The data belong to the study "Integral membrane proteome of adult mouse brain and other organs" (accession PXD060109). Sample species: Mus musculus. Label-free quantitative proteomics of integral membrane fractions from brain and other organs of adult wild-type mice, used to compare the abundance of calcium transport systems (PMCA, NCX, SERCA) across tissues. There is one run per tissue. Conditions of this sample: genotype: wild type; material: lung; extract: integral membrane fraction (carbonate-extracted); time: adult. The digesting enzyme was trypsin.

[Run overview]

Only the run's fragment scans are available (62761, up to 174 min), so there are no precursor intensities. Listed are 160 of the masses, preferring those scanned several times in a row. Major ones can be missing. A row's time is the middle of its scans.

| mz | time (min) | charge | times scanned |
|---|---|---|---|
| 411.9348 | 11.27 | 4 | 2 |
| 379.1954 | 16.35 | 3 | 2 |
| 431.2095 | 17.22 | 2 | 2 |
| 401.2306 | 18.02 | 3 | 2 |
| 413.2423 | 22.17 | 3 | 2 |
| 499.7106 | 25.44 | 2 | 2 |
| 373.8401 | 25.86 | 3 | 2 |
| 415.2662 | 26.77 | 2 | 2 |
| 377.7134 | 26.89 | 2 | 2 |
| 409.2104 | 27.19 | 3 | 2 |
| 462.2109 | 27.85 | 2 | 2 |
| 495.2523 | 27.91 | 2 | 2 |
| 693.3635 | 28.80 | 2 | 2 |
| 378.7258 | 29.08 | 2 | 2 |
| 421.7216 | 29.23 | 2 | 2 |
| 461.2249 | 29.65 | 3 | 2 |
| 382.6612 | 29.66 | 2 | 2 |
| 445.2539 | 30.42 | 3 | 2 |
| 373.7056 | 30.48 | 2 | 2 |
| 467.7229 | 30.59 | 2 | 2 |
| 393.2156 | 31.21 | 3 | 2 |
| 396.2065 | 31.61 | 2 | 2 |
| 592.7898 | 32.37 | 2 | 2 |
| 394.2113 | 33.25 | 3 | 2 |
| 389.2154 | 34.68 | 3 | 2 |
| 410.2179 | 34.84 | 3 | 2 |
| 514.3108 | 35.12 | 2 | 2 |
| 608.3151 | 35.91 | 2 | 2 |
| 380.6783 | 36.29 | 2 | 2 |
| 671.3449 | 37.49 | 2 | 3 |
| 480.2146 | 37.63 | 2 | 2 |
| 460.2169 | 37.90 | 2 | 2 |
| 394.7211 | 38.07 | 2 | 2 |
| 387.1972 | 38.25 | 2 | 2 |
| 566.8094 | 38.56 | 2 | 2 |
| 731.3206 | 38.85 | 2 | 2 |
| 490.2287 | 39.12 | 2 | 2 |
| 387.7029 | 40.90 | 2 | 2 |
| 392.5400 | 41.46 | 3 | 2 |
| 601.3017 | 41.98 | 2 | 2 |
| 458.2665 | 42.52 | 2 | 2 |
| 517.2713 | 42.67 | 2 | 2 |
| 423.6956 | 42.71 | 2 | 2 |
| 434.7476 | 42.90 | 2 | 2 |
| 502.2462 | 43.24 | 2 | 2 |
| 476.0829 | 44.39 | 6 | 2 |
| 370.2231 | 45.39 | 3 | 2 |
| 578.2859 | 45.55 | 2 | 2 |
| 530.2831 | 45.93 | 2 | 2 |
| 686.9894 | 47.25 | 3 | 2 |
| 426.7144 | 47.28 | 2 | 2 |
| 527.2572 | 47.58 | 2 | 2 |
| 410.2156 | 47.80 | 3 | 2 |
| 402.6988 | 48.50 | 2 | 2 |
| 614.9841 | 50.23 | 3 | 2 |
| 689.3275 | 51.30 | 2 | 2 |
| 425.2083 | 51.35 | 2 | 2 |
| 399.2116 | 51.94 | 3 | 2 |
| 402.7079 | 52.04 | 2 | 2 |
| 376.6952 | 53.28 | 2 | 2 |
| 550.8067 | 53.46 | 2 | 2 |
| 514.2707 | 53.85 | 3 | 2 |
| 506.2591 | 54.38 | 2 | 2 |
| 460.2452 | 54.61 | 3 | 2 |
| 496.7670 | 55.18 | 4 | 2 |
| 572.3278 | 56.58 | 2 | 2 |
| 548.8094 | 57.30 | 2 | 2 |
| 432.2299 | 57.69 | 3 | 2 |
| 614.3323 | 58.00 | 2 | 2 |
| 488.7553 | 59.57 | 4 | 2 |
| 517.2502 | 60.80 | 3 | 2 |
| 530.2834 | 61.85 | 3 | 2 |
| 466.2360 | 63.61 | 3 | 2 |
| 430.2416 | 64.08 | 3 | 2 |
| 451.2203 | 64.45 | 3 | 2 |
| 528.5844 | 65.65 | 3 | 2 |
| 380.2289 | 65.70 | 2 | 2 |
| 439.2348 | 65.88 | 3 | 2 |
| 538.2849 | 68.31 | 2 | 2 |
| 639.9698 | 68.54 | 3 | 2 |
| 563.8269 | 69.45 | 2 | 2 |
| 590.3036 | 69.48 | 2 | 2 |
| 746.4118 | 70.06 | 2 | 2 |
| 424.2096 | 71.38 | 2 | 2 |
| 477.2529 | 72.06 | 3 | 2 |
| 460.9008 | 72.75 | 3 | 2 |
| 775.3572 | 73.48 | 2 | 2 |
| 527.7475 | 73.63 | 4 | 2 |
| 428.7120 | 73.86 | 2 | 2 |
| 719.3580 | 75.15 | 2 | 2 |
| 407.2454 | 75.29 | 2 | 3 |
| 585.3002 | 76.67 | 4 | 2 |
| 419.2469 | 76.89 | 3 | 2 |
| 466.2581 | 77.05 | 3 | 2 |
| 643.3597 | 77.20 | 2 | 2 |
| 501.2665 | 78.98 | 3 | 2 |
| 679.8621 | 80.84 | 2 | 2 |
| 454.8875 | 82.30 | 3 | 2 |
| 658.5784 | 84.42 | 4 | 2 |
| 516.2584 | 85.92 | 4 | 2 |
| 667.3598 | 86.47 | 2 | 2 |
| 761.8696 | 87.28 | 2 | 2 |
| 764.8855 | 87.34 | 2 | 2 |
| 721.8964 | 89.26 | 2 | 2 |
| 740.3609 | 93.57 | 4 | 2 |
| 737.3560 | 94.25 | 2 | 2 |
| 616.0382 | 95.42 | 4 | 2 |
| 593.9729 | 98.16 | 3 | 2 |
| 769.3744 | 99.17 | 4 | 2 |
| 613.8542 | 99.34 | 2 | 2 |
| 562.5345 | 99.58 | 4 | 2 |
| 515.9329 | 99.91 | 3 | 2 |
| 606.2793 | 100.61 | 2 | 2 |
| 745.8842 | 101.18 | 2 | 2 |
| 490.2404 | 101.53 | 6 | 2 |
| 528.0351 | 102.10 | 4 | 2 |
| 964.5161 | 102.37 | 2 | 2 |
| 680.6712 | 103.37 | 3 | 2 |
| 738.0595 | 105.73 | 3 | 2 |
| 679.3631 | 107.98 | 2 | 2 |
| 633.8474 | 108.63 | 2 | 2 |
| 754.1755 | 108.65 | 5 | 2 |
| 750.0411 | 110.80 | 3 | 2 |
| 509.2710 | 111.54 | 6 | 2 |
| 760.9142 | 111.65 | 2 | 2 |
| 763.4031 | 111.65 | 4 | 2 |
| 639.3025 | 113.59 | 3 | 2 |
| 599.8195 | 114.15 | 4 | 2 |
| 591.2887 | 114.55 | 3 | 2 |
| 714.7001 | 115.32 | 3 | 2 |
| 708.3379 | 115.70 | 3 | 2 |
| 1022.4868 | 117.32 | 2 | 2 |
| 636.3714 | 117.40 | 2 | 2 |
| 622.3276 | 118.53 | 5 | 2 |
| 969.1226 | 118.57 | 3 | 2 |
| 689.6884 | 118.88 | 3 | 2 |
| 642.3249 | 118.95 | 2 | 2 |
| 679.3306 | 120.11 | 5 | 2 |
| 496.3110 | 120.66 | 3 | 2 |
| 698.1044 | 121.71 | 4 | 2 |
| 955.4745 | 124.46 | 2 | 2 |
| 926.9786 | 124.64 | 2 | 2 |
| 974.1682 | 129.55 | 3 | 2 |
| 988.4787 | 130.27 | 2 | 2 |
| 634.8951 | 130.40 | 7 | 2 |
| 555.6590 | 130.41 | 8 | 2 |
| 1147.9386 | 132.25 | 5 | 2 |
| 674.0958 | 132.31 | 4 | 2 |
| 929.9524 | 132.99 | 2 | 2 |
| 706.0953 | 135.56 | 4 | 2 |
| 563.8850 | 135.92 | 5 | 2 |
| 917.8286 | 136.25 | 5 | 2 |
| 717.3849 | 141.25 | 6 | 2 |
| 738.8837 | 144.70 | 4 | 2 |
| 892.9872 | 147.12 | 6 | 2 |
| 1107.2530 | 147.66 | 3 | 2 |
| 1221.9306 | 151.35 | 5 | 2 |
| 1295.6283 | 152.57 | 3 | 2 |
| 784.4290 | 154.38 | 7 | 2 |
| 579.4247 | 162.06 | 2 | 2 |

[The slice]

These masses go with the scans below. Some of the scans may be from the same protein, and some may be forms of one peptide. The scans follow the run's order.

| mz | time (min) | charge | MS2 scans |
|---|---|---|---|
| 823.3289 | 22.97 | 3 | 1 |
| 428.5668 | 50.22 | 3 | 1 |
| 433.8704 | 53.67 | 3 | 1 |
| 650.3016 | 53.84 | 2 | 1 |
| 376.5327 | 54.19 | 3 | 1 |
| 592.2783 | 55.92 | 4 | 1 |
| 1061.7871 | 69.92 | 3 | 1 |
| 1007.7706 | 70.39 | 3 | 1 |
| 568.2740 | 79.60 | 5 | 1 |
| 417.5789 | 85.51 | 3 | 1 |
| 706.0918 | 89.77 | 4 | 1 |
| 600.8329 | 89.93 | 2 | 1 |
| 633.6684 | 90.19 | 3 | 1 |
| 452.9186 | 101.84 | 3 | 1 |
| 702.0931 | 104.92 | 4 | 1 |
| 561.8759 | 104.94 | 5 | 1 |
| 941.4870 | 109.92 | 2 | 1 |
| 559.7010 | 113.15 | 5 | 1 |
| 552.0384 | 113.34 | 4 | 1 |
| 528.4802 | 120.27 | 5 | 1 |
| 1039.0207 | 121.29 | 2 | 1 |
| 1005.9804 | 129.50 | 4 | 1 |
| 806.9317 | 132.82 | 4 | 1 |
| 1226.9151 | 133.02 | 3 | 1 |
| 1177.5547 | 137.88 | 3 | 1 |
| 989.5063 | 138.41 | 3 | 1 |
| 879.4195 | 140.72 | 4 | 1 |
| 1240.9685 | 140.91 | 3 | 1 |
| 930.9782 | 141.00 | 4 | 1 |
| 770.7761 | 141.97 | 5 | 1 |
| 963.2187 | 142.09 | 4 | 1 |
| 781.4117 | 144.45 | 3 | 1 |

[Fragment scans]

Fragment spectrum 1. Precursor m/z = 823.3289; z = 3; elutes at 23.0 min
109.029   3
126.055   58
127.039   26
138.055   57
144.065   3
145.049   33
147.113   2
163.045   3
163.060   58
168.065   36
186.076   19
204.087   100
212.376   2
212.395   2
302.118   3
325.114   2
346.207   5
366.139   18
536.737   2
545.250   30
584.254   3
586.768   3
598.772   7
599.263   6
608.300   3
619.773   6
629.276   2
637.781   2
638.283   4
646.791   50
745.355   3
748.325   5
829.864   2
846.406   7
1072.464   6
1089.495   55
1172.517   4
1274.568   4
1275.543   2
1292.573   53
Potential peptides:
1) N(+1378.48)ETHFDAGAK, probability 90%
Source protein: Angiotensin-converting enzyme (Ace, P09470)
Fragment annotation: {"147.11": "y1", "346.21": "y4", "608.30": "y6", "745.36": "y7", "846.41": "y8", "629.28": "b5", "138.06": "HexNAc fragment", "144.07": "HexNAc fragment", "168.07": "HexNAc-2H2O", "186.08": "HexNAc-H2O", "204.09": "HexNAc", "366.14": "HexHexNAc", "545.25": "Y0++", "646.79": "Y1++", "748.33": "Y2++", "1089.50": "Y0", "1292.57": "Y1"}

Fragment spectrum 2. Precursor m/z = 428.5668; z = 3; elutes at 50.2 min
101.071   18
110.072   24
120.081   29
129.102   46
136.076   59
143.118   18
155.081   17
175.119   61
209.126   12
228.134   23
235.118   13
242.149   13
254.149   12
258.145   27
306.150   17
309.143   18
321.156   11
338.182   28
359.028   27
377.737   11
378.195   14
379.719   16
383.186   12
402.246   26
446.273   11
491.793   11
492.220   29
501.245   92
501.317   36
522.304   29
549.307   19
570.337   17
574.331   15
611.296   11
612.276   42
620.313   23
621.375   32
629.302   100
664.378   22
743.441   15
Potential peptides:
1) RYGDKYVNLR, probability 99%
Source protein: Angiotensin-converting enzyme (Ace, P09470)
Fragment annotation: {"175.12": "y1", "402.25": "y3", "501.32": "y4", "664.38": "y5", "492.22": "b4", "620.31": "b5", "383.19": "b6-H2O++", "136.08": "Imm-Y"}

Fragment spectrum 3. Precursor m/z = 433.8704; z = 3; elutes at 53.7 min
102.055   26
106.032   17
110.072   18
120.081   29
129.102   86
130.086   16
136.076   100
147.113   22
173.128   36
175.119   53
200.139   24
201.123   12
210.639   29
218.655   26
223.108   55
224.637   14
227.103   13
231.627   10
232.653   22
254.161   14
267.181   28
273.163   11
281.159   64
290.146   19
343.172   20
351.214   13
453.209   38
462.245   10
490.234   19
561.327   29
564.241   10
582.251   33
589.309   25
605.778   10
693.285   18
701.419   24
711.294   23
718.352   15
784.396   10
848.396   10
Potential peptides:
1) ADRFVEEYDR, probability 99%
Source protein: Angiotensin-converting enzyme (Ace, P09470)
Fragment annotation: {"175.12": "y1", "290.15": "y2", "453.21": "y3", "582.25": "y4", "711.29": "y5", "343.17": "b3", "589.31": "b5", "718.35": "b6", "564.24": "y4-H2O", "693.29": "y5-H2O", "605.78": "y9-H2O++", "102.06": "Imm-E", "120.08": "Imm-F", "136.08": "Imm-Y"}

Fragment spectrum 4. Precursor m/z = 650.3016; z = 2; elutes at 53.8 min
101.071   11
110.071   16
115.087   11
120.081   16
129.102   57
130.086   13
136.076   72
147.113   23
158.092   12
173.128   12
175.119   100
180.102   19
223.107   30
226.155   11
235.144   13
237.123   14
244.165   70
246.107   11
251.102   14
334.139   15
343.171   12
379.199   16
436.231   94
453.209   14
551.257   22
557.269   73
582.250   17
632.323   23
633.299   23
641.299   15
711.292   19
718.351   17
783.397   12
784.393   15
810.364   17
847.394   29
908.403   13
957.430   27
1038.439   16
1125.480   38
The same neutral mass as scan 3, at another charge and at about the same time. Recurring here: that scan's b3, b6, y1, y3, y4 and y5.
Potential peptides:
1) ADRFVEEYDR, probability 99%
Source protein: Angiotensin-converting enzyme (Ace, P09470)
Fragment annotation: {"175.12": "y1", "453.21": "y3", "582.25": "y4", "711.29": "y5", "810.36": "y6", "957.43": "y7", "557.27": "y8++", "343.17": "b3", "718.35": "b6", "847.39": "b7", "1125.48": "b9", "158.09": "y1-NH3", "641.30": "prec-H2O++", "120.08": "Imm-F", "136.08": "Imm-Y"}

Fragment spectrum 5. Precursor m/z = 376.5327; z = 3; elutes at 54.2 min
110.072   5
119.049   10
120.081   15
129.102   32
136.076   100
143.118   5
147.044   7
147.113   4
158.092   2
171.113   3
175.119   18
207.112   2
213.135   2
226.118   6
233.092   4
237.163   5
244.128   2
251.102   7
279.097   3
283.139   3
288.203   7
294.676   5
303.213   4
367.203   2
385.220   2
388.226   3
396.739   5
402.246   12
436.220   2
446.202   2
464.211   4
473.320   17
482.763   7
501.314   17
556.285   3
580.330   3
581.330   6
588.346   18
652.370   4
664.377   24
Compared with scan 2, the neutral mass is about 156.10 Da lighter. The peaks in common include scan 2's y1, y3, y4 and y5. Moved by the same mass: that scan's b5 to 464.21 (b4 here).
Potential peptides:
1) YGDKYVNLR, probability 99%
Source protein: Angiotensin-converting enzyme (Ace, P09470)
Fragment annotation: {"175.12": "y1", "288.20": "y2", "402.25": "y3", "501.31": "y4", "664.38": "y5", "396.74": "y6++", "482.76": "y8++", "464.21": "b4", "158.09": "y1-NH3", "385.22": "y3-NH3", "388.23": "y6-NH3++", "446.20": "b4-H2O", "436.22": "a4", "244.13": "internal-DK", "136.08": "Imm-Y"}

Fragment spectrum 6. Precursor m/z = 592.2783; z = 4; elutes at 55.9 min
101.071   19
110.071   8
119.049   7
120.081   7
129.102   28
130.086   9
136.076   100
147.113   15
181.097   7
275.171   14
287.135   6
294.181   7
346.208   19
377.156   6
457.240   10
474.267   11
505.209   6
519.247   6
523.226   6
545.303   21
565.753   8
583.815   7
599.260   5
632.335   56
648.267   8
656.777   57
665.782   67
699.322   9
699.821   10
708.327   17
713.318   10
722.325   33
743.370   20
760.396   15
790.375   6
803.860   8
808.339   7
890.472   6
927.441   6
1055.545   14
Potential peptides:
1) EAGHQGPLHQC(+57.02)DIYQSAQAGAK, probability 99%
Source protein: Angiotensin-converting enzyme (Ace, P09470)
Fragment annotation: {"147.11": "y1", "275.17": "y3", "346.21": "y4", "474.27": "y5", "545.30": "y6", "632.34": "y7", "760.40": "y8", "523.23": "b5", "790.38": "b8", "927.44": "b9", "665.78": "b12++", "722.33": "b13++", "803.86": "b14++", "129.10": "y1-H2O", "130.09": "y1-NH3", "457.24": "y5-NH3", "743.37": "y8-NH3", "377.16": "b4-H2O", "519.25": "b10-H2O++", "599.26": "b11-H2O++", "656.78": "b12-H2O++", "713.32": "b13-H2O++", "287.14": "internal-QSA", "101.07": "Imm-Q", "110.07": "Imm-H", "136.08": "Imm-Y"}

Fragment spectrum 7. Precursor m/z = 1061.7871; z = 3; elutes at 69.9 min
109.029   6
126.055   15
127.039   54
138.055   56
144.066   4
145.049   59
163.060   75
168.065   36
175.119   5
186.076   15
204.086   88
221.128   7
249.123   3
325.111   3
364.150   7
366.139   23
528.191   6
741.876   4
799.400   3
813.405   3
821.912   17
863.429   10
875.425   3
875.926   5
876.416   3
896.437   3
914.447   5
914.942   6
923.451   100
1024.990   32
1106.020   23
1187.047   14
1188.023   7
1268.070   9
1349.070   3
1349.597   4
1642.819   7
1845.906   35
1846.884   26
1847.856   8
Potential peptides:
1) TFDVSNFQN(+1540.53)SSIKR, probability 90%
Source protein: Angiotensin-converting enzyme (Ace, P09470)
Fragment annotation: {"175.12": "y1", "249.12": "b2", "364.15": "b3", "221.13": "a2", "138.06": "HexNAc fragment", "144.07": "HexNAc fragment", "168.07": "HexNAc-2H2O", "186.08": "HexNAc-H2O", "204.09": "HexNAc", "366.14": "HexHexNAc", "528.19": "Hex2HexNAc", "821.91": "Y0++", "923.45": "Y1++", "1024.99": "Y2++", "1106.02": "Y3++", "1187.05": "Y4++", "1268.07": "Y5++", "1642.82": "Y0", "1845.91": "Y1"}

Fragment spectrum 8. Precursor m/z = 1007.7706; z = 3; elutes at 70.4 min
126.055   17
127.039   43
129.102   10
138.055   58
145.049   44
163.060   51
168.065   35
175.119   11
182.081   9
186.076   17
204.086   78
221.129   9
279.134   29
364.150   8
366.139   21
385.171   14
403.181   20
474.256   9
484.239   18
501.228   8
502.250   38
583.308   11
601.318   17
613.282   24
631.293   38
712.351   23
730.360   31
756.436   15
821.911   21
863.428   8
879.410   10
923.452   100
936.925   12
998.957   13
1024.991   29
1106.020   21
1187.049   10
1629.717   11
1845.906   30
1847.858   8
Potential peptides: no reliable match

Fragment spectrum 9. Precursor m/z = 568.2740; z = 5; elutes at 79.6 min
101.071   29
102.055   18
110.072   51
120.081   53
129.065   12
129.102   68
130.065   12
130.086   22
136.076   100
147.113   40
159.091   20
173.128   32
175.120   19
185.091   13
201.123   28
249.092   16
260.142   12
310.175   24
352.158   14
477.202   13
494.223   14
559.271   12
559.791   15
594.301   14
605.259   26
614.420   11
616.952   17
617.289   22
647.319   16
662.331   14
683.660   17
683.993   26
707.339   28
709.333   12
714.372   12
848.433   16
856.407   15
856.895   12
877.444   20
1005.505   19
Potential peptides:
1) VTM(+15.99)EQLATVHHEM(+15.99)GHVQYYLQYK, probability 99%
Source protein: Angiotensin-converting enzyme (Ace, P09470)
Fragment annotation: {"147.11": "y1", "310.18": "y2", "714.37": "y5", "877.44": "y6", "1005.51": "y7", "856.41": "y13++", "616.95": "y14+++", "683.66": "y16+++", "707.34": "y17+++", "201.12": "b2", "477.20": "b4", "605.26": "b5", "129.10": "y1-H2O", "130.09": "y1-NH3", "173.13": "a2", "249.09": "internal-TM(+15.99)", "101.07": "Imm-Q", "102.06": "Imm-E", "110.07": "Imm-H", "136.08": "Imm-Y", "617.29": "y14+++ iso1", "683.99": "y16+++ iso1"}

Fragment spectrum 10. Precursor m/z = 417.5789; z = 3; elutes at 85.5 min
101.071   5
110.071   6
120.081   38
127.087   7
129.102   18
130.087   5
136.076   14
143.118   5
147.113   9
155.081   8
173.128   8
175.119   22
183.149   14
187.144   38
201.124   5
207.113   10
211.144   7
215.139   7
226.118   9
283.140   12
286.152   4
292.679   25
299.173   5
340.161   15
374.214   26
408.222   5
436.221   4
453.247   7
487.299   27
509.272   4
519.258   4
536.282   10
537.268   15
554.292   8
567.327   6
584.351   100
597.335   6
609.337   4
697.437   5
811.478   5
Potential peptides:
1) TLGPANLPLAQR, probability 99%
Source protein: Angiotensin-converting enzyme (Ace, P09470)
Fragment annotation: {"175.12": "y1", "374.21": "y3", "487.30": "y4", "584.35": "y5", "292.68": "y5++", "697.44": "y6", "811.48": "y7", "215.14": "b2", "554.29": "b6", "286.15": "y2-NH3", "567.33": "y5-NH3", "536.28": "b6-H2O", "537.27": "b6-NH3", "187.14": "a2", "127.09": "internal-GP-CO", "155.08": "internal-GP", "183.15": "internal-LP-CO", "211.14": "internal-LP", "226.12": "internal-GPA", "283.14": "internal-PAN", "299.17": "internal-ANL", "340.16": "internal-GPAN", "101.07": "Imm-Q"}

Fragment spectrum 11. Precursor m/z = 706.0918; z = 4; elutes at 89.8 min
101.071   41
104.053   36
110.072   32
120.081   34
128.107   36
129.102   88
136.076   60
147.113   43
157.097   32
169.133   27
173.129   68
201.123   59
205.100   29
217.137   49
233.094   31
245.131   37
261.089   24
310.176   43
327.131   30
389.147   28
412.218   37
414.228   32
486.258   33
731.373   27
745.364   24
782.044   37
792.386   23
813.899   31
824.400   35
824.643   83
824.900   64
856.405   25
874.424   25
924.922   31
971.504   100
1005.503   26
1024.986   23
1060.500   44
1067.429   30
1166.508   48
Compared with scan 9, the neutral mass is about 16.00 Da lighter. Shared peaks include that scan's b2, y1, y2, y7 and y13++.
Potential peptides:
1) VTMEQLATVHHEM(+15.99)GHVQYYLQYK, probability 90%
Source protein: Angiotensin-converting enzyme (Ace, P09470)
Fragment annotation: {"147.11": "y1", "310.18": "y2", "1005.50": "y7", "856.41": "y13++", "924.92": "y14++", "1024.99": "y16++", "1060.50": "y17++", "201.12": "b2", "874.42": "b8", "129.10": "y1-H2O", "824.40": "y13-CH4SO++", "173.13": "a2", "389.15": "internal-MEQ", "101.07": "Imm-Q", "104.05": "Imm-M", "110.07": "Imm-H", "136.08": "Imm-Y", "824.90": "y13-CH4SO++ iso1"}

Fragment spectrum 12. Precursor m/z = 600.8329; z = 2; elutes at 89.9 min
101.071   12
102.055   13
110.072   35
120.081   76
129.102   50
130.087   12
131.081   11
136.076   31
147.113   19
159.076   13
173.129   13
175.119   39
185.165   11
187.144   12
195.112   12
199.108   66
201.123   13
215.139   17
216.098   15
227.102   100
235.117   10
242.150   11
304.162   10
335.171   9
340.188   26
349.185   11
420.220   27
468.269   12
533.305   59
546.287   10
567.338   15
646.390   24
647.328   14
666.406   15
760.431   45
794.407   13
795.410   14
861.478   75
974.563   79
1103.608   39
Potential peptides:
1) PELTNILASSR, probability 99%
Source protein: Angiotensin-converting enzyme (Ace, P09470)
Fragment annotation: {"175.12": "y1", "349.19": "y3", "420.22": "y4", "533.31": "y5", "646.39": "y6", "760.43": "y7", "861.48": "y8", "974.56": "y9", "1103.61": "y10", "227.10": "b2", "340.19": "b3", "199.11": "a2", "131.08": "internal-AS-CO", "159.08": "internal-AS", "187.14": "internal-LT-CO", "215.14": "internal-LT", "216.10": "internal-TN", "102.06": "Imm-E"}

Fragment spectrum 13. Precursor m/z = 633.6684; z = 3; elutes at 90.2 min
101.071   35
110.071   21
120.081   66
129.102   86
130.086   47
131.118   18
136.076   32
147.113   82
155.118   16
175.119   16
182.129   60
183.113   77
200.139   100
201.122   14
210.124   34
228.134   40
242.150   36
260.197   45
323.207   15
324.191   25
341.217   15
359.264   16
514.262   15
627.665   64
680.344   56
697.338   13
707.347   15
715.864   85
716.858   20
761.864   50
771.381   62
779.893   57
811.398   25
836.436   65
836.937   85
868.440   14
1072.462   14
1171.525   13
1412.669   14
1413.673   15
Potential peptides:
1) QVLQAGC(+57.02)SRPWQEVLK, probability 90%
Source protein: Angiotensin-converting enzyme (Ace, P09470)
Fragment annotation: {"147.11": "y1", "260.20": "y2", "359.26": "y3", "680.34": "y11++", "715.86": "y12++", "779.89": "y13++", "836.44": "y14++", "228.13": "b2", "341.22": "b3", "129.10": "y1-H2O", "130.09": "y1-NH3", "707.35": "y12-NH3++", "771.38": "y13-NH3++", "210.12": "b2-H2O", "323.21": "b3-H2O", "324.19": "b3-NH3", "697.34": "b12-H2O++", "761.86": "b13-H2O++", "811.40": "b14-H2O++", "868.44": "b15-NH3++", "101.07": "a1", "200.14": "a2", "627.67": "prec-H2O+++", "242.15": "internal-LQ", "836.94": "y14++ iso1"}

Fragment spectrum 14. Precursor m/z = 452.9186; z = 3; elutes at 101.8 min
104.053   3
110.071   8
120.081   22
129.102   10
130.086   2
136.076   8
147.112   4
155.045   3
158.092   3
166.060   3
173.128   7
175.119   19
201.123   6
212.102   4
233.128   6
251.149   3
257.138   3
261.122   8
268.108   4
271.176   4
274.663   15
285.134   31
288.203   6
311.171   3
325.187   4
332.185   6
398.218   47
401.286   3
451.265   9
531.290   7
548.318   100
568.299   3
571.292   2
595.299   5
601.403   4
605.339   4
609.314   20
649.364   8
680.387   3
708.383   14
Potential peptides:
1) FHIPNVTPYIR, probability 99%
Source protein: Angiotensin-converting enzyme (Ace, P09470)
Fragment annotation: {"175.12": "y1", "288.20": "y2", "451.27": "y3", "548.32": "y4", "274.66": "y4++", "649.36": "y5", "325.19": "y5++", "605.34": "y10++", "285.13": "b2", "398.22": "b3", "609.31": "b5", "708.38": "b6", "158.09": "y1-NH3", "271.18": "y2-NH3", "531.29": "y4-NH3", "257.14": "a2", "680.39": "a6", "173.13": "internal-VT-CO", "201.12": "internal-VT", "212.10": "internal-PN", "233.13": "internal-PY-CO", "251.15": "internal-HI", "261.12": "internal-PY", "311.17": "internal-PNV", "110.07": "Imm-H", "120.08": "Imm-F", "136.08": "Imm-Y"}

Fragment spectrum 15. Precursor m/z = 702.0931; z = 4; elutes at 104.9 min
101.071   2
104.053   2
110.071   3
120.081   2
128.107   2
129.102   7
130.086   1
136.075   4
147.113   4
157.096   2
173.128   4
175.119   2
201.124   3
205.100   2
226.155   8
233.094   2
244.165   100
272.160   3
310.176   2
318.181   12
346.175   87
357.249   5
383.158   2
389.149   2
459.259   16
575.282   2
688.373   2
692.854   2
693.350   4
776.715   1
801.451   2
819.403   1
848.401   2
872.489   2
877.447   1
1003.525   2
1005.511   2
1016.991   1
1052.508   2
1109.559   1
Against scan 11, the neutral mass is about 15.99 Da lighter. Recurring here: scan 11's b2, y1, y2 and y7. Moved by the same mass, divided by the ion's charge: that scan's y13++ to 848.40, y16++ to 1016.99, y17++ to 1052.51.
Potential peptides:
1) VTMEQLATVHHEMGHVQYYLQYK, probability 90%
Source protein: Angiotensin-converting enzyme (Ace, P09470)
Fragment annotation: {"147.11": "y1", "310.18": "y2", "877.45": "y6", "1005.51": "y7", "848.40": "y13++", "1016.99": "y16++", "1052.51": "y17++", "201.12": "b2", "129.10": "y1-H2O", "130.09": "y1-NH3", "173.13": "a2", "101.07": "Imm-Q", "104.05": "Imm-M", "110.07": "Imm-H", "136.08": "Imm-Y"}

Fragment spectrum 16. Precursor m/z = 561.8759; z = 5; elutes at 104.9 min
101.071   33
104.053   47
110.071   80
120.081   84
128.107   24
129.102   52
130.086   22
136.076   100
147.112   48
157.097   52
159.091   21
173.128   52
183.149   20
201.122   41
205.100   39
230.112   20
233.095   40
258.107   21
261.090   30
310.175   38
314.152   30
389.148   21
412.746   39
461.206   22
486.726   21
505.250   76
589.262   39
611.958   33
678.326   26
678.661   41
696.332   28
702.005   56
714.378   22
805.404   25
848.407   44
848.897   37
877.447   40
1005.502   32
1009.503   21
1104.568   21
The same neutral mass as scan 15, at another charge and at about the same time. Shared peaks include scan 15's b2, y1, y2, y6, y7 and y13++.
Potential peptides:
1) VTMEQLATVHHEMGHVQYYLQYK, probability 99%
Source protein: Angiotensin-converting enzyme (Ace, P09470)
Fragment annotation: {"147.11": "y1", "310.18": "y2", "714.38": "y5", "877.45": "y6", "1005.50": "y7", "1104.57": "y8", "848.41": "y13++", "678.33": "y16+++", "702.01": "y17+++", "201.12": "b2", "461.21": "b4", "589.26": "b5", "129.10": "y1-H2O", "130.09": "y1-NH3", "314.15": "b3-H2O", "173.13": "a2", "205.10": "internal-TM-CO", "230.11": "internal-EQ-CO", "233.10": "internal-TM", "258.11": "internal-EQ", "261.09": "internal-ME", "389.15": "internal-MEQ", "101.07": "Imm-Q", "104.05": "Imm-M", "110.07": "Imm-H", "136.08": "Imm-Y", "678.66": "y16+++ iso1"}

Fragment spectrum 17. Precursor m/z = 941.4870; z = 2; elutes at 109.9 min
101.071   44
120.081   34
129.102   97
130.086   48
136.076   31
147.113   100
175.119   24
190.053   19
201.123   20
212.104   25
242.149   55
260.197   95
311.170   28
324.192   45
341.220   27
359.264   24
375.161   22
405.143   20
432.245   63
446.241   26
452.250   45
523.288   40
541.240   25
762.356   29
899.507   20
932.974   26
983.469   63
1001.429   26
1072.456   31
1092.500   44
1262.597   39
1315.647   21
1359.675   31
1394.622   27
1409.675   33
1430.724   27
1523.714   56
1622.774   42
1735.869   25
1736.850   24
Against scan 13, the neutral mass is about 17.02 Da lighter. The peaks in common include that scan's y1, y2 and y3. Moved by the same mass: scan 13's b3 to 324.19.
Potential peptides:
1) (-17.03)-QVLQAGC(+57.02)SRPWQEVLK, probability 90%
Source protein: Angiotensin-converting enzyme (Ace, P09470)
Fragment annotation: {"147.11": "y1", "260.20": "y2", "359.26": "y3", "899.51": "y7", "1359.68": "y11", "1430.72": "y12", "324.19": "b3", "452.25": "b4", "523.29": "b5", "983.47": "b9", "1523.71": "b13", "762.36": "b13++", "1622.77": "b14", "1735.87": "b15", "129.10": "y1-H2O", "130.09": "y1-NH3", "932.97": "prec-NH3++", "242.15": "internal-LQ", "341.22": "internal-VLQ", "541.24": "internal-PWQE", "101.07": "Imm-Q"}
Likely interfering peptide: YPNVFGIGDC(+57.02)TNLPTSK, charge 2, m/z 941.95; its peaks: y4 432.25, y10 1092.50, y12 1262.60, y13 1409.68

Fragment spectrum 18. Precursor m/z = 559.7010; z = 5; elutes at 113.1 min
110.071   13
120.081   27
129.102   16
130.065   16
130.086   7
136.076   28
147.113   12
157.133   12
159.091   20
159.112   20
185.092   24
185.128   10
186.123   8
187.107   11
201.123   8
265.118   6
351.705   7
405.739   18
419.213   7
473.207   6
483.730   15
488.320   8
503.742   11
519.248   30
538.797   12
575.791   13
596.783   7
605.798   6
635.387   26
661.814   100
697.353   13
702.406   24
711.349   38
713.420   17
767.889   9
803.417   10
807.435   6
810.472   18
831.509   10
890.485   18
Potential peptides:
1) RGANPGFHEAIGDVLALSVSTPAHLHK, probability 90%
Source protein: Angiotensin-converting enzyme (Ace, P09470)
Fragment annotation: {"147.11": "y1", "702.41": "y6", "351.71": "y6++", "890.49": "y8", "538.80": "y10++", "419.21": "b8++", "483.73": "b9++", "519.25": "b10++", "575.79": "b11++", "661.81": "b13++", "711.35": "b14++", "767.89": "b15++", "803.42": "b16++", "129.10": "y1-H2O", "130.09": "y1-NH3", "157.13": "internal-AI-CO", "159.11": "internal-SV-CO", "185.13": "internal-AI", "187.11": "internal-SV", "201.12": "internal-LS", "110.07": "Imm-H", "120.08": "Imm-F"}

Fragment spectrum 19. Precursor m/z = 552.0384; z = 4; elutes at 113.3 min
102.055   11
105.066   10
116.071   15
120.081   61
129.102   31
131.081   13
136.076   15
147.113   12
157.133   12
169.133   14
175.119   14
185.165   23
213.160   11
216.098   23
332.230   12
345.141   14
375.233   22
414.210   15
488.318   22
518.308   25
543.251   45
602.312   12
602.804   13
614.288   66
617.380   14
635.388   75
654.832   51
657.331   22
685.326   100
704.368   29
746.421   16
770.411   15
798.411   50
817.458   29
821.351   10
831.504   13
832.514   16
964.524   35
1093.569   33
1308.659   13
Potential peptides:
1) RQEEAALVSQEFAEVWGKK, probability 99%
Source protein: Angiotensin-converting enzyme (Ace, P09470)
Fragment annotation: {"147.11": "y1", "332.23": "y3", "518.31": "y4", "617.38": "y5", "746.42": "y6", "817.46": "y7", "964.52": "y8", "1093.57": "y9", "1308.66": "y11", "654.83": "y11++", "704.37": "y12++", "414.21": "b3", "543.25": "b4", "614.29": "b5", "685.33": "b6", "798.41": "b7", "129.10": "y1-H2O", "602.31": "y10-H2O++", "602.80": "y10-NH3++", "657.33": "a6", "770.41": "a7", "185.17": "internal-LV-CO", "213.16": "internal-LV", "216.10": "internal-SQ", "345.14": "internal-SQE", "102.06": "Imm-E", "120.08": "Imm-F"}
Likely interfering peptide: M(+15.99)EGKPFDPVFILSR, charge 3, m/z 551.29; its peaks: y1 175.12, y3 375.23, y4 488.32, y5 635.39, b7 821.35, y7 831.50

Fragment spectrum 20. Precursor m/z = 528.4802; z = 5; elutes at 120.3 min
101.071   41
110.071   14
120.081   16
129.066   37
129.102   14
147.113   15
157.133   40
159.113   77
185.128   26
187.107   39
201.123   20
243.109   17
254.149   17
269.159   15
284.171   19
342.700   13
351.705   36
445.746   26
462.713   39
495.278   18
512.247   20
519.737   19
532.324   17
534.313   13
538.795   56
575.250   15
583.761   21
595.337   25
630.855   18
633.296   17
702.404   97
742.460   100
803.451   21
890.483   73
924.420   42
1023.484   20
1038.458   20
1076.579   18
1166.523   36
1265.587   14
Relative to scan 18, this peptide measures about 156.10 Da lighter. Shared peaks include scan 18's y1, y6, y6++, y8 and y10++. Moved by the same mass, divided by the ion's charge: that scan's b13++ to 583.76 (b12++ here), b14++ to 633.30 (b13++ here).
Potential peptides:
1) GANPGFHEAIGDVLALSVSTPAHLHK, probability 99%
Source protein: Angiotensin-converting enzyme (Ace, P09470)
Fragment annotation: {"147.11": "y1", "284.17": "y2", "534.31": "y4", "702.40": "y6", "351.71": "y6++", "803.45": "y7", "890.48": "y8", "445.75": "y8++", "495.28": "y9++", "1076.58": "y10", "538.80": "y10++", "595.34": "y11++", "630.86": "y12++", "129.07": "b2", "243.11": "b3", "1166.52": "b12", "583.76": "b12++", "1265.59": "b13", "633.30": "b13++", "129.10": "y1-H2O", "575.25": "b12-NH3++", "101.07": "a2", "157.13": "internal-AI-CO", "159.11": "internal-SV-CO", "185.13": "internal-AI", "187.11": "internal-SV", "201.12": "internal-LS", "110.07": "Imm-H", "120.08": "Imm-F"}

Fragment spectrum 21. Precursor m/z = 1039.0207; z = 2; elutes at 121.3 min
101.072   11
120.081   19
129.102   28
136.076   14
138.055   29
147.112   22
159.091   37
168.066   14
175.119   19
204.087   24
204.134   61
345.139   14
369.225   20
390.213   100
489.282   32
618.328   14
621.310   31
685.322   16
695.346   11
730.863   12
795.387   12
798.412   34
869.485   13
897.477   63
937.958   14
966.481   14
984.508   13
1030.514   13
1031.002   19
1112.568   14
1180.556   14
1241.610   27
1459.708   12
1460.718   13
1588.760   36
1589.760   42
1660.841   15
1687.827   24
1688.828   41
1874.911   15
Compared with scan 19, the neutral mass is about 128.10 Da lighter. Shared peaks include scan 19's b6, b7 and y1. Shifted by that mass: scan 19's y3 to 204.13 (y2 here), y4 to 390.21 (y3 here), y5 to 489.28 (y4 here), y6 to 618.33 (y5 here), y11 to 1180.56 (y10 here).
Potential peptides:
1) RQEEAALVSQEFAEVWGK, probability 99%
Source protein: Angiotensin-converting enzyme (Ace, P09470)
Fragment annotation: {"147.11": "y1", "204.13": "y2", "390.21": "y3", "489.28": "y4", "618.33": "y5", "1180.56": "y10", "685.32": "b6", "798.41": "b7", "897.48": "b8", "984.51": "b9", "1112.57": "b10", "1241.61": "b11", "621.31": "b11++", "1459.71": "b13", "1588.76": "b14", "1687.83": "b15", "129.10": "y1-H2O", "869.49": "a8", "1030.51": "prec-NH3++", "345.14": "internal-SQE", "101.07": "Imm-Q", "120.08": "Imm-F", "159.09": "Imm-W", "1460.72": "b13 iso1", "1589.76": "b14 iso1", "1688.83": "b15 iso1"}

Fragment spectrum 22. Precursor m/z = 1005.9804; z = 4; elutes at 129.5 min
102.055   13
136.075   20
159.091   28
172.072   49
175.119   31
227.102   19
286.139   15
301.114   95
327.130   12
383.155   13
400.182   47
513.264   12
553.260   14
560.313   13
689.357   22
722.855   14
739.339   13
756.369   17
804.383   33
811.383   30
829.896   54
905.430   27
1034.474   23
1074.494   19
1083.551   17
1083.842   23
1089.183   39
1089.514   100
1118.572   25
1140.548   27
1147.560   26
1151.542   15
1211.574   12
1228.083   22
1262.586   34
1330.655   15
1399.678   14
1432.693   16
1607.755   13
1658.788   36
Potential peptides:
1) NGEVLGWPENQWRPPLPDNYPEGIDLETDEAKADR, probability 99%
Source protein: Angiotensin-converting enzyme (Ace, P09470)
Fragment annotation: {"175.12": "y1", "560.31": "y5", "689.36": "y6", "804.38": "y7", "905.43": "y8", "1034.47": "y9", "1147.56": "y10", "1262.59": "y11", "1432.69": "y13", "1658.79": "y15", "829.90": "y15++", "1074.49": "y19++", "1228.08": "y22++", "1089.18": "y28+++", "172.07": "b2", "301.11": "b3", "400.18": "b4", "513.26": "b5", "756.37": "b7", "383.16": "b4-NH3", "553.26": "b6-NH3", "739.34": "b7-NH3", "227.10": "internal-PE", "286.14": "internal-GEV", "327.13": "internal-PDN", "811.38": "internal-PENQWR", "102.06": "Imm-E", "136.08": "Imm-Y", "159.09": "Imm-W", "1089.51": "y28+++ iso1"}

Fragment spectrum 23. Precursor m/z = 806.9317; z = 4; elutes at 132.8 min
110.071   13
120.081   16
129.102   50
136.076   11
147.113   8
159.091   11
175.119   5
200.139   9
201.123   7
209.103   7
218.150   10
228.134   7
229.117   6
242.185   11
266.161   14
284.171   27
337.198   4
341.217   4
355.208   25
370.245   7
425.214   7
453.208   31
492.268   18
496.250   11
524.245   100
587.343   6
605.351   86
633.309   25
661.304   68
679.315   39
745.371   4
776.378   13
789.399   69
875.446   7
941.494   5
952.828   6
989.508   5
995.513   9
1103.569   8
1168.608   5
Potential peptides:
1) LKQVLQAGC(+57.02)SRPWQEVLKDLVGSDALDAK, probability 90%
Source protein: Angiotensin-converting enzyme (Ace, P09470)
Fragment annotation: {"147.11": "y1", "218.15": "y2", "776.38": "y8", "875.45": "y9", "242.19": "b2", "370.25": "b3", "129.10": "y1-H2O", "200.14": "y2-H2O", "201.12": "y2-NH3", "159.09": "Imm-W"}

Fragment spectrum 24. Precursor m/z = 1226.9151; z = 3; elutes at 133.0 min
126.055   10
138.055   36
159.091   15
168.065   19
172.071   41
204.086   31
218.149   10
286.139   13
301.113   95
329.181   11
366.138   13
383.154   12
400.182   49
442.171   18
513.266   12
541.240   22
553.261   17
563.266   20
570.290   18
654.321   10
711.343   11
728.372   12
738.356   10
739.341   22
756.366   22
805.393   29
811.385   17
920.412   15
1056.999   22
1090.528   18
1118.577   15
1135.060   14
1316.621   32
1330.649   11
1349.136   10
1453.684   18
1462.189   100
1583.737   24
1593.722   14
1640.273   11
Compared with scan 22, this peptide measures about 342.17 Da lighter. The peaks in common include scan 22's b2, b3, b4, b5 and b7. Moved by the same mass: scan 22's y5 to 218.15 (y2 here), y8 to 563.27 (y5 here), y10 to 805.39 (y7 here), y11 to 920.41 (y8 here), y13 to 1090.53 (y10 here).
Potential peptides:
1) NGEVLGWPENQWRPPLPDNYPEGIDLETDEAK, probability 99%
Source protein: Angiotensin-converting enzyme (Ace, P09470)
Fragment annotation: {"218.15": "y2", "563.27": "y5", "805.39": "y7", "920.41": "y8", "1090.53": "y10", "1316.62": "y12", "1593.72": "y14", "1057.00": "y19++", "1135.06": "y20++", "1349.14": "y23++", "1462.19": "y25++", "1583.74": "y27++", "1640.27": "y28++", "172.07": "b2", "301.11": "b3", "400.18": "b4", "513.27": "b5", "570.29": "b6", "756.37": "b7", "329.18": "y3-H2O", "1453.68": "y25-NH3++", "383.15": "b4-NH3", "553.26": "b6-NH3", "738.36": "b7-H2O", "739.34": "b7-NH3", "728.37": "a7", "286.14": "internal-GEV", "811.39": "internal-PENQWR", "159.09": "Imm-W"}

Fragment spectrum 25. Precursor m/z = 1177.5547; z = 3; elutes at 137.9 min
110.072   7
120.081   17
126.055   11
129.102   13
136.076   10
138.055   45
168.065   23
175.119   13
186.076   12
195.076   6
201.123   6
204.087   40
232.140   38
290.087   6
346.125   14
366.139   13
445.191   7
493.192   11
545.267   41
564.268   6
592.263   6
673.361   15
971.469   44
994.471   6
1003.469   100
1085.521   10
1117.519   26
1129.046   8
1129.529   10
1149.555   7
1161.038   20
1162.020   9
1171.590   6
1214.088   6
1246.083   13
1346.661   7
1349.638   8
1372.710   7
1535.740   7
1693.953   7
Potential peptides:
1) VSEEFFTSLGLSPMPPEFWAESM(+15.99)LEKPTDGR, probability 90%
Source protein: Angiotensin-converting enzyme (Ace, P09470)
Fragment annotation: {"175.12": "y1", "232.14": "y2", "545.27": "y5", "673.36": "y6", "1149.56": "y10", "1349.64": "y12", "1003.47": "y17++", "1117.52": "y19++", "1161.04": "y20++", "1246.08": "y22++", "445.19": "b4", "592.26": "b5", "971.47": "y17-CH4SO++", "994.47": "y17-H2O++", "1085.52": "y19-CH4SO++", "1214.09": "y22-CH4SO++", "564.27": "a5", "201.12": "internal-SL", "346.13": "internal-SEE", "493.19": "internal-SEEF", "120.08": "Imm-F"}

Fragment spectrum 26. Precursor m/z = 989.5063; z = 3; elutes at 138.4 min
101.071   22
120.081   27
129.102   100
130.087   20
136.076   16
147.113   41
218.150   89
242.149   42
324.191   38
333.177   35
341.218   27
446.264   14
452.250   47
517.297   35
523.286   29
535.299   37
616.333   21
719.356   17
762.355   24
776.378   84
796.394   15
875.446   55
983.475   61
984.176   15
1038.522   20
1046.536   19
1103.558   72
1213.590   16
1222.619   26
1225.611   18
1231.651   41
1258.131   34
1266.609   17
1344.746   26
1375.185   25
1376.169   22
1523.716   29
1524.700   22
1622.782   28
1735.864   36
Against scan 17, this peptide measures about 1084.54 Da heavier. Recurring here: scan 17's b4, b5, b9, b13, b13++, b14, b15 and y1. Shifted by that mass: that scan's y2 to 1344.75 (y13 here).
Potential peptides:
1) (-17.03)-QVLQAGC(+57.02)SRPWQEVLKDLVGSDALDAK, probability 99%
Source protein: Angiotensin-converting enzyme (Ace, P09470)
Fragment annotation: {"147.11": "y1", "218.15": "y2", "333.18": "y3", "446.26": "y4", "517.30": "y5", "719.36": "y7", "776.38": "y8", "875.45": "y9", "1103.56": "y11", "1231.65": "y12", "616.33": "y12++", "1344.75": "y13", "1222.62": "y22++", "1258.13": "y23++", "324.19": "b3", "452.25": "b4", "523.29": "b5", "983.48": "b9", "1266.61": "b11", "1523.72": "b13", "762.36": "b13++", "1622.78": "b14", "1735.86": "b15", "1046.54": "b18++", "1225.61": "b22++", "1375.19": "b25++", "129.10": "y1-H2O", "130.09": "y1-NH3", "242.15": "internal-LQ", "341.22": "internal-VLQ", "101.07": "Imm-Q"}

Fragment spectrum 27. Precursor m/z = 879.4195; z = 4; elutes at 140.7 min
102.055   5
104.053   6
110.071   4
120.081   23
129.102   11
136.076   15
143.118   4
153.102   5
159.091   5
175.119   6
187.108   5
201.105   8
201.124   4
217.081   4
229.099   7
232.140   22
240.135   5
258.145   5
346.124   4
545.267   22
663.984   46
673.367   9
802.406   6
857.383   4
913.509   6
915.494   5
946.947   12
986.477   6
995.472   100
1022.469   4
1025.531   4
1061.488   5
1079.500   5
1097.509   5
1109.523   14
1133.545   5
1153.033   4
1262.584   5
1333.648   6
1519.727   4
Compared with scan 25, this peptide measures about 15.99 Da lighter. Shared peaks include scan 25's y1, y2, y5 and y6. Shifted by that mass, divided by the ion's charge: scan 25's y10 to 1133.55, y12 to 1333.65, y17++ to 995.47, y19++ to 1109.52, y20++ to 1153.03.
Potential peptides:
1) VSEEFFTSLGLSPMPPEFWAESMLEKPTDGR, probability 99%
Source protein: Angiotensin-converting enzyme (Ace, P09470)
Fragment annotation: {"175.12": "y1", "232.14": "y2", "545.27": "y5", "673.37": "y6", "802.41": "y7", "915.49": "y8", "1133.55": "y10", "1333.65": "y12", "1519.73": "y13", "946.95": "y16++", "995.47": "y17++", "663.98": "y17+++", "1109.52": "y19++", "1153.03": "y20++", "187.11": "b2", "1097.51": "b10", "986.48": "y17-H2O++", "1022.47": "b9-H2O", "1079.50": "b10-H2O", "201.11": "internal-PM-CO", "201.12": "internal-SL", "217.08": "internal-SE", "229.10": "internal-PM", "240.14": "internal-EK-H2O", "258.15": "internal-EK", "346.12": "internal-SEE", "102.06": "Imm-E", "104.05": "Imm-M", "120.08": "Imm-F", "159.09": "Imm-W"}

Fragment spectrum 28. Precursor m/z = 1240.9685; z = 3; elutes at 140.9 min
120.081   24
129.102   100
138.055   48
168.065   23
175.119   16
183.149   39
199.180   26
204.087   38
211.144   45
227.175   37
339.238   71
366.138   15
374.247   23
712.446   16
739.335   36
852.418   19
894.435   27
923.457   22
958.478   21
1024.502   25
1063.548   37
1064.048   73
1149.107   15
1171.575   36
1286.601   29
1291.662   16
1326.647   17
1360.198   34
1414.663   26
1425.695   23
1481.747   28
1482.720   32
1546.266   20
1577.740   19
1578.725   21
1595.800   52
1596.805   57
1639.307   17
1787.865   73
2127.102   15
Potential peptides:
1) LLFAWEGWHDAVGIPLKPLYQDFTAISNEAYR, probability 99%
Source protein: Angiotensin-converting enzyme (Ace, P09470)
Fragment annotation: {"175.12": "y1", "739.34": "y6", "852.42": "y7", "923.46": "y8", "1024.50": "y9", "1171.58": "y10", "1286.60": "y11", "1414.66": "y12", "1577.74": "y13", "1787.87": "y15", "894.44": "y15++", "958.48": "y16++", "1063.55": "y18++", "227.18": "b2", "374.25": "b3", "1425.70": "b12", "1482.72": "b13", "1595.80": "b14", "199.18": "a2", "183.15": "internal-IP-CO", "211.14": "internal-IP", "339.24": "internal-PLK", "120.08": "Imm-F", "1064.05": "y18++ iso1", "1596.81": "b14 iso1"}

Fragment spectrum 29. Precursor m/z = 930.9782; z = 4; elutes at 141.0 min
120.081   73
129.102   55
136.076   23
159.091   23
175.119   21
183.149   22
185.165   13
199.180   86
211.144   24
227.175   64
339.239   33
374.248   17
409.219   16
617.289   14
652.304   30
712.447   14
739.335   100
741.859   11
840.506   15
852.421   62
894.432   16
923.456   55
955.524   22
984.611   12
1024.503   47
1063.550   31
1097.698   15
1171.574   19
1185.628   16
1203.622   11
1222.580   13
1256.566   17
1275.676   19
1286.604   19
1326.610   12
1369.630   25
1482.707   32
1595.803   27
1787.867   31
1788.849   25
The same neutral mass as scan 28, at another charge and at about the same time. Recurring here: that scan's y7, y8, y9, y10, y11, y15, y15++ and y18++.
Potential peptides:
1) LLFAWEGWHDAVGIPLKPLYQDFTAISNEAYR, probability 90%
Source protein: Angiotensin-converting enzyme (Ace, P09470)
Fragment annotation: {"175.12": "y1", "409.22": "y3", "652.30": "y5", "739.34": "y6", "852.42": "y7", "923.46": "y8", "1024.50": "y9", "1171.57": "y10", "1286.60": "y11", "1787.87": "y15", "894.43": "y15++", "1063.55": "y18++", "227.18": "b2", "374.25": "b3", "1482.71": "b13", "741.86": "b13++", "1595.80": "b14", "1275.68": "b22++", "199.18": "a2", "183.15": "internal-IP-CO", "211.14": "internal-IP", "339.24": "internal-PLK", "617.29": "internal-PLYQD", "120.08": "Imm-F", "136.08": "Imm-Y", "159.09": "Imm-W"}

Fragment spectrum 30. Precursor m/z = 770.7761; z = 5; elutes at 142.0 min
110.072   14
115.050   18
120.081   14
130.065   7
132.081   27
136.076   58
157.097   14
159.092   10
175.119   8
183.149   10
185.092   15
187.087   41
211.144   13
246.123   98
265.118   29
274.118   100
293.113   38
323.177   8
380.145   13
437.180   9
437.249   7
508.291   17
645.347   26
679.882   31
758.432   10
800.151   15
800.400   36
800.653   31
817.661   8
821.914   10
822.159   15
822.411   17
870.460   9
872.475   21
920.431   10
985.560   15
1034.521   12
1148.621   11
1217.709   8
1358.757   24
Potential peptides:
1) SWYESPSFEESLEHIYHQLEPLYLNLHAYVR, probability 90%
Source protein: Angiotensin-converting enzyme (Ace, P09470)
Fragment annotation: {"175.12": "y1", "437.25": "y3", "508.29": "y4", "645.35": "y5", "323.18": "y5++", "758.43": "y6", "872.48": "y7", "985.56": "y8", "1148.62": "y9", "1358.76": "y11", "679.88": "y11++", "274.12": "b2", "437.18": "b3", "246.12": "a2", "157.10": "internal-SP-CO", "183.15": "internal-PL-CO", "185.09": "internal-SP", "211.14": "internal-PL", "265.12": "internal-YE-CO", "293.11": "internal-YE", "380.15": "internal-YES", "110.07": "Imm-H", "120.08": "Imm-F", "136.08": "Imm-Y", "159.09": "Imm-W"}

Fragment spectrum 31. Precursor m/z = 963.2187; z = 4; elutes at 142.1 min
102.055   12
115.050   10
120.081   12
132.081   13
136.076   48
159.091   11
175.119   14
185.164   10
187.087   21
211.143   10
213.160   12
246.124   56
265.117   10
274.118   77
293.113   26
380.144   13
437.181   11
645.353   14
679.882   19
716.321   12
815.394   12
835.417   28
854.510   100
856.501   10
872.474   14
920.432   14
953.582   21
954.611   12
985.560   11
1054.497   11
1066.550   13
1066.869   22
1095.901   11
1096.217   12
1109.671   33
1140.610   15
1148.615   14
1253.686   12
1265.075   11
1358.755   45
The same neutral mass as scan 30, in a different charge state and at about the same time. The peaks in common include scan 30's b3, y1, y5, y7, y8, y9, y11 and y11++.
Potential peptides:
1) SWYESPSFEESLEHIYHQLEPLYLNLHAYVR, probability 90%
Source protein: Angiotensin-converting enzyme (Ace, P09470)
Fragment annotation: {"175.12": "y1", "645.35": "y5", "872.47": "y7", "985.56": "y8", "1148.62": "y9", "1358.76": "y11", "679.88": "y11++", "1066.55": "y26+++", "274.12": "b2", "437.18": "b3", "246.12": "a2", "211.14": "internal-PL", "265.12": "internal-YE-CO", "293.11": "internal-YE", "380.14": "internal-YES", "102.06": "Imm-E", "120.08": "Imm-F", "136.08": "Imm-Y", "159.09": "Imm-W"}
Likely interfering peptide: TGEEWLVTVQDTEAHVPDVYEEVLGVVPITTLGPR, charge 4, m/z 963.00; its peaks: b6 716.32, b7 815.39, y8 854.51, y9 953.58, y11 1109.67

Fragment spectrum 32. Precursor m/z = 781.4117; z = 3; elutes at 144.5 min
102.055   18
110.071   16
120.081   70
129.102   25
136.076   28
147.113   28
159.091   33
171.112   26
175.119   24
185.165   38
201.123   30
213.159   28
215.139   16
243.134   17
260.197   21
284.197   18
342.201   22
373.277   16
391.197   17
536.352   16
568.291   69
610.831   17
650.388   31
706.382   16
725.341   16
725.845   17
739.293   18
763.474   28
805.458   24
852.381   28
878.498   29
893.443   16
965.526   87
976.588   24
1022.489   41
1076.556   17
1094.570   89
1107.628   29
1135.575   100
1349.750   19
Potential peptides:
1) IGLLDH(+57.02)VTNDIESDINYLLK, probability 60%
2) IGLLD(+57.02)HVTNDIESDINYLLK, probability 15%
3) something else, probability 25%
Source protein: Angiotensin-converting enzyme (Ace, P09470), if the peptide is right
Fragment annotation for the leading candidate: {"147.11": "y1", "260.20": "y2", "373.28": "y3", "650.39": "y5", "763.47": "y6", "878.50": "y7", "965.53": "y8", "1094.57": "y9", "171.11": "b2", "284.20": "b3", "706.38": "b6", "805.46": "b7", "1135.58": "b10", "568.29": "b10++", "129.10": "y1-H2O", "1076.56": "y9-H2O", "201.12": "internal-VT", "215.14": "internal-IE-CO", "243.13": "internal-IE", "342.20": "internal-LLD", "391.20": "internal-INY", "102.06": "Imm-E", "110.07": "Imm-H", "136.08": "Imm-Y"}

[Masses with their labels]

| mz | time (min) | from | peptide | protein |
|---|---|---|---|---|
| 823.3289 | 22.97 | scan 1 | N(+1378.48)ETHFDAGAK | Ace |
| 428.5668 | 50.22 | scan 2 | RYGDKYVNLR | Ace |
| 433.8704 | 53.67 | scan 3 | ADRFVEEYDR | Ace |
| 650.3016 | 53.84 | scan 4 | ADRFVEEYDR | Ace |
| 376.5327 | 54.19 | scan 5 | YGDKYVNLR | Ace |
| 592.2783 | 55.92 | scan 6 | EAGHQGPLHQC(+57.02)DIYQSAQAGAK | Ace |
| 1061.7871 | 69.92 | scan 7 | TFDVSNFQN(+1540.53)SSIKR | Ace |
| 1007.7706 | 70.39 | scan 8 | unknown | - |
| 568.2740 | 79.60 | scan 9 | VTM(+15.99)EQLATVHHEM(+15.99)GHVQYYLQYK | Ace |
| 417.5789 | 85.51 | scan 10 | TLGPANLPLAQR | Ace |
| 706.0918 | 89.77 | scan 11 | VTMEQLATVHHEM(+15.99)GHVQYYLQYK | Ace |
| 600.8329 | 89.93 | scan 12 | PELTNILASSR | Ace |
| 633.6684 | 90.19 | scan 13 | QVLQAGC(+57.02)SRPWQEVLK | Ace |
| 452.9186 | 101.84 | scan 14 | FHIPNVTPYIR | Ace |
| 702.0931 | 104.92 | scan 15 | VTMEQLATVHHEMGHVQYYLQYK | Ace |
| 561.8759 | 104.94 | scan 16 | VTMEQLATVHHEMGHVQYYLQYK | Ace |
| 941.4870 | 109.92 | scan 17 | (-17.03)-QVLQAGC(+57.02)SRPWQEVLK | Ace |
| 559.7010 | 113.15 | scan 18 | RGANPGFHEAIGDVLALSVSTPAHLHK | Ace |
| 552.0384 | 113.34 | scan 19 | RQEEAALVSQEFAEVWGKK | Ace |
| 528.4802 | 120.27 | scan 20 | GANPGFHEAIGDVLALSVSTPAHLHK | Ace |
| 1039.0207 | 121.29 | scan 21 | RQEEAALVSQEFAEVWGK | Ace |
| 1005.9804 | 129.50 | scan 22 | NGEVLGWPENQWRPPLPDNYPEGIDLETDEAKADR | Ace |
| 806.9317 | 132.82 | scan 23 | LKQVLQAGC(+57.02)SRPWQEVLKDLVGSDALDAK | Ace |
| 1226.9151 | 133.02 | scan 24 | NGEVLGWPENQWRPPLPDNYPEGIDLETDEAK | Ace |
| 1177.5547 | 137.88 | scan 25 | VSEEFFTSLGLSPMPPEFWAESM(+15.99)LEKPTDGR | Ace |
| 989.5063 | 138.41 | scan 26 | (-17.03)-QVLQAGC(+57.02)SRPWQEVLKDLVGSDALDAK | Ace |
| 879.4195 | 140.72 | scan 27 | VSEEFFTSLGLSPMPPEFWAESMLEKPTDGR | Ace |
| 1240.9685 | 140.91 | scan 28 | LLFAWEGWHDAVGIPLKPLYQDFTAISNEAYR | Ace |
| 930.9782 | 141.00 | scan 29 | LLFAWEGWHDAVGIPLKPLYQDFTAISNEAYR | Ace |
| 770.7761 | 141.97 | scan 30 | SWYESPSFEESLEHIYHQLEPLYLNLHAYVR | Ace |
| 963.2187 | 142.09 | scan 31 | SWYESPSFEESLEHIYHQLEPLYLNLHAYVR | Ace |
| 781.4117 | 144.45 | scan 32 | IGLLDH(+57.02)VTNDIESDINYLLK (uncertain) | Ace, if the peptide is right |

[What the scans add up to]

- Scans 1, 2, 3, 4, 5, 6, 7, 9, 10, 11, 12, 13, 14, 15, 16, 17, 18, 19, 20, 21, 22, 23, 24, 25, 26, 27, 28, 29, 30 and 31: 22 peptides of Angiotensin-converting enzyme (Ace, P09470). These scans cover residues 87-105, 131-142, 175-185, 190-221, 234-264, 270-279, 330-360, 385-407, 415-441, 514-534, 552-602, 622-663 and 711-724 of its 1312 residues. Scan 32 may belong here too.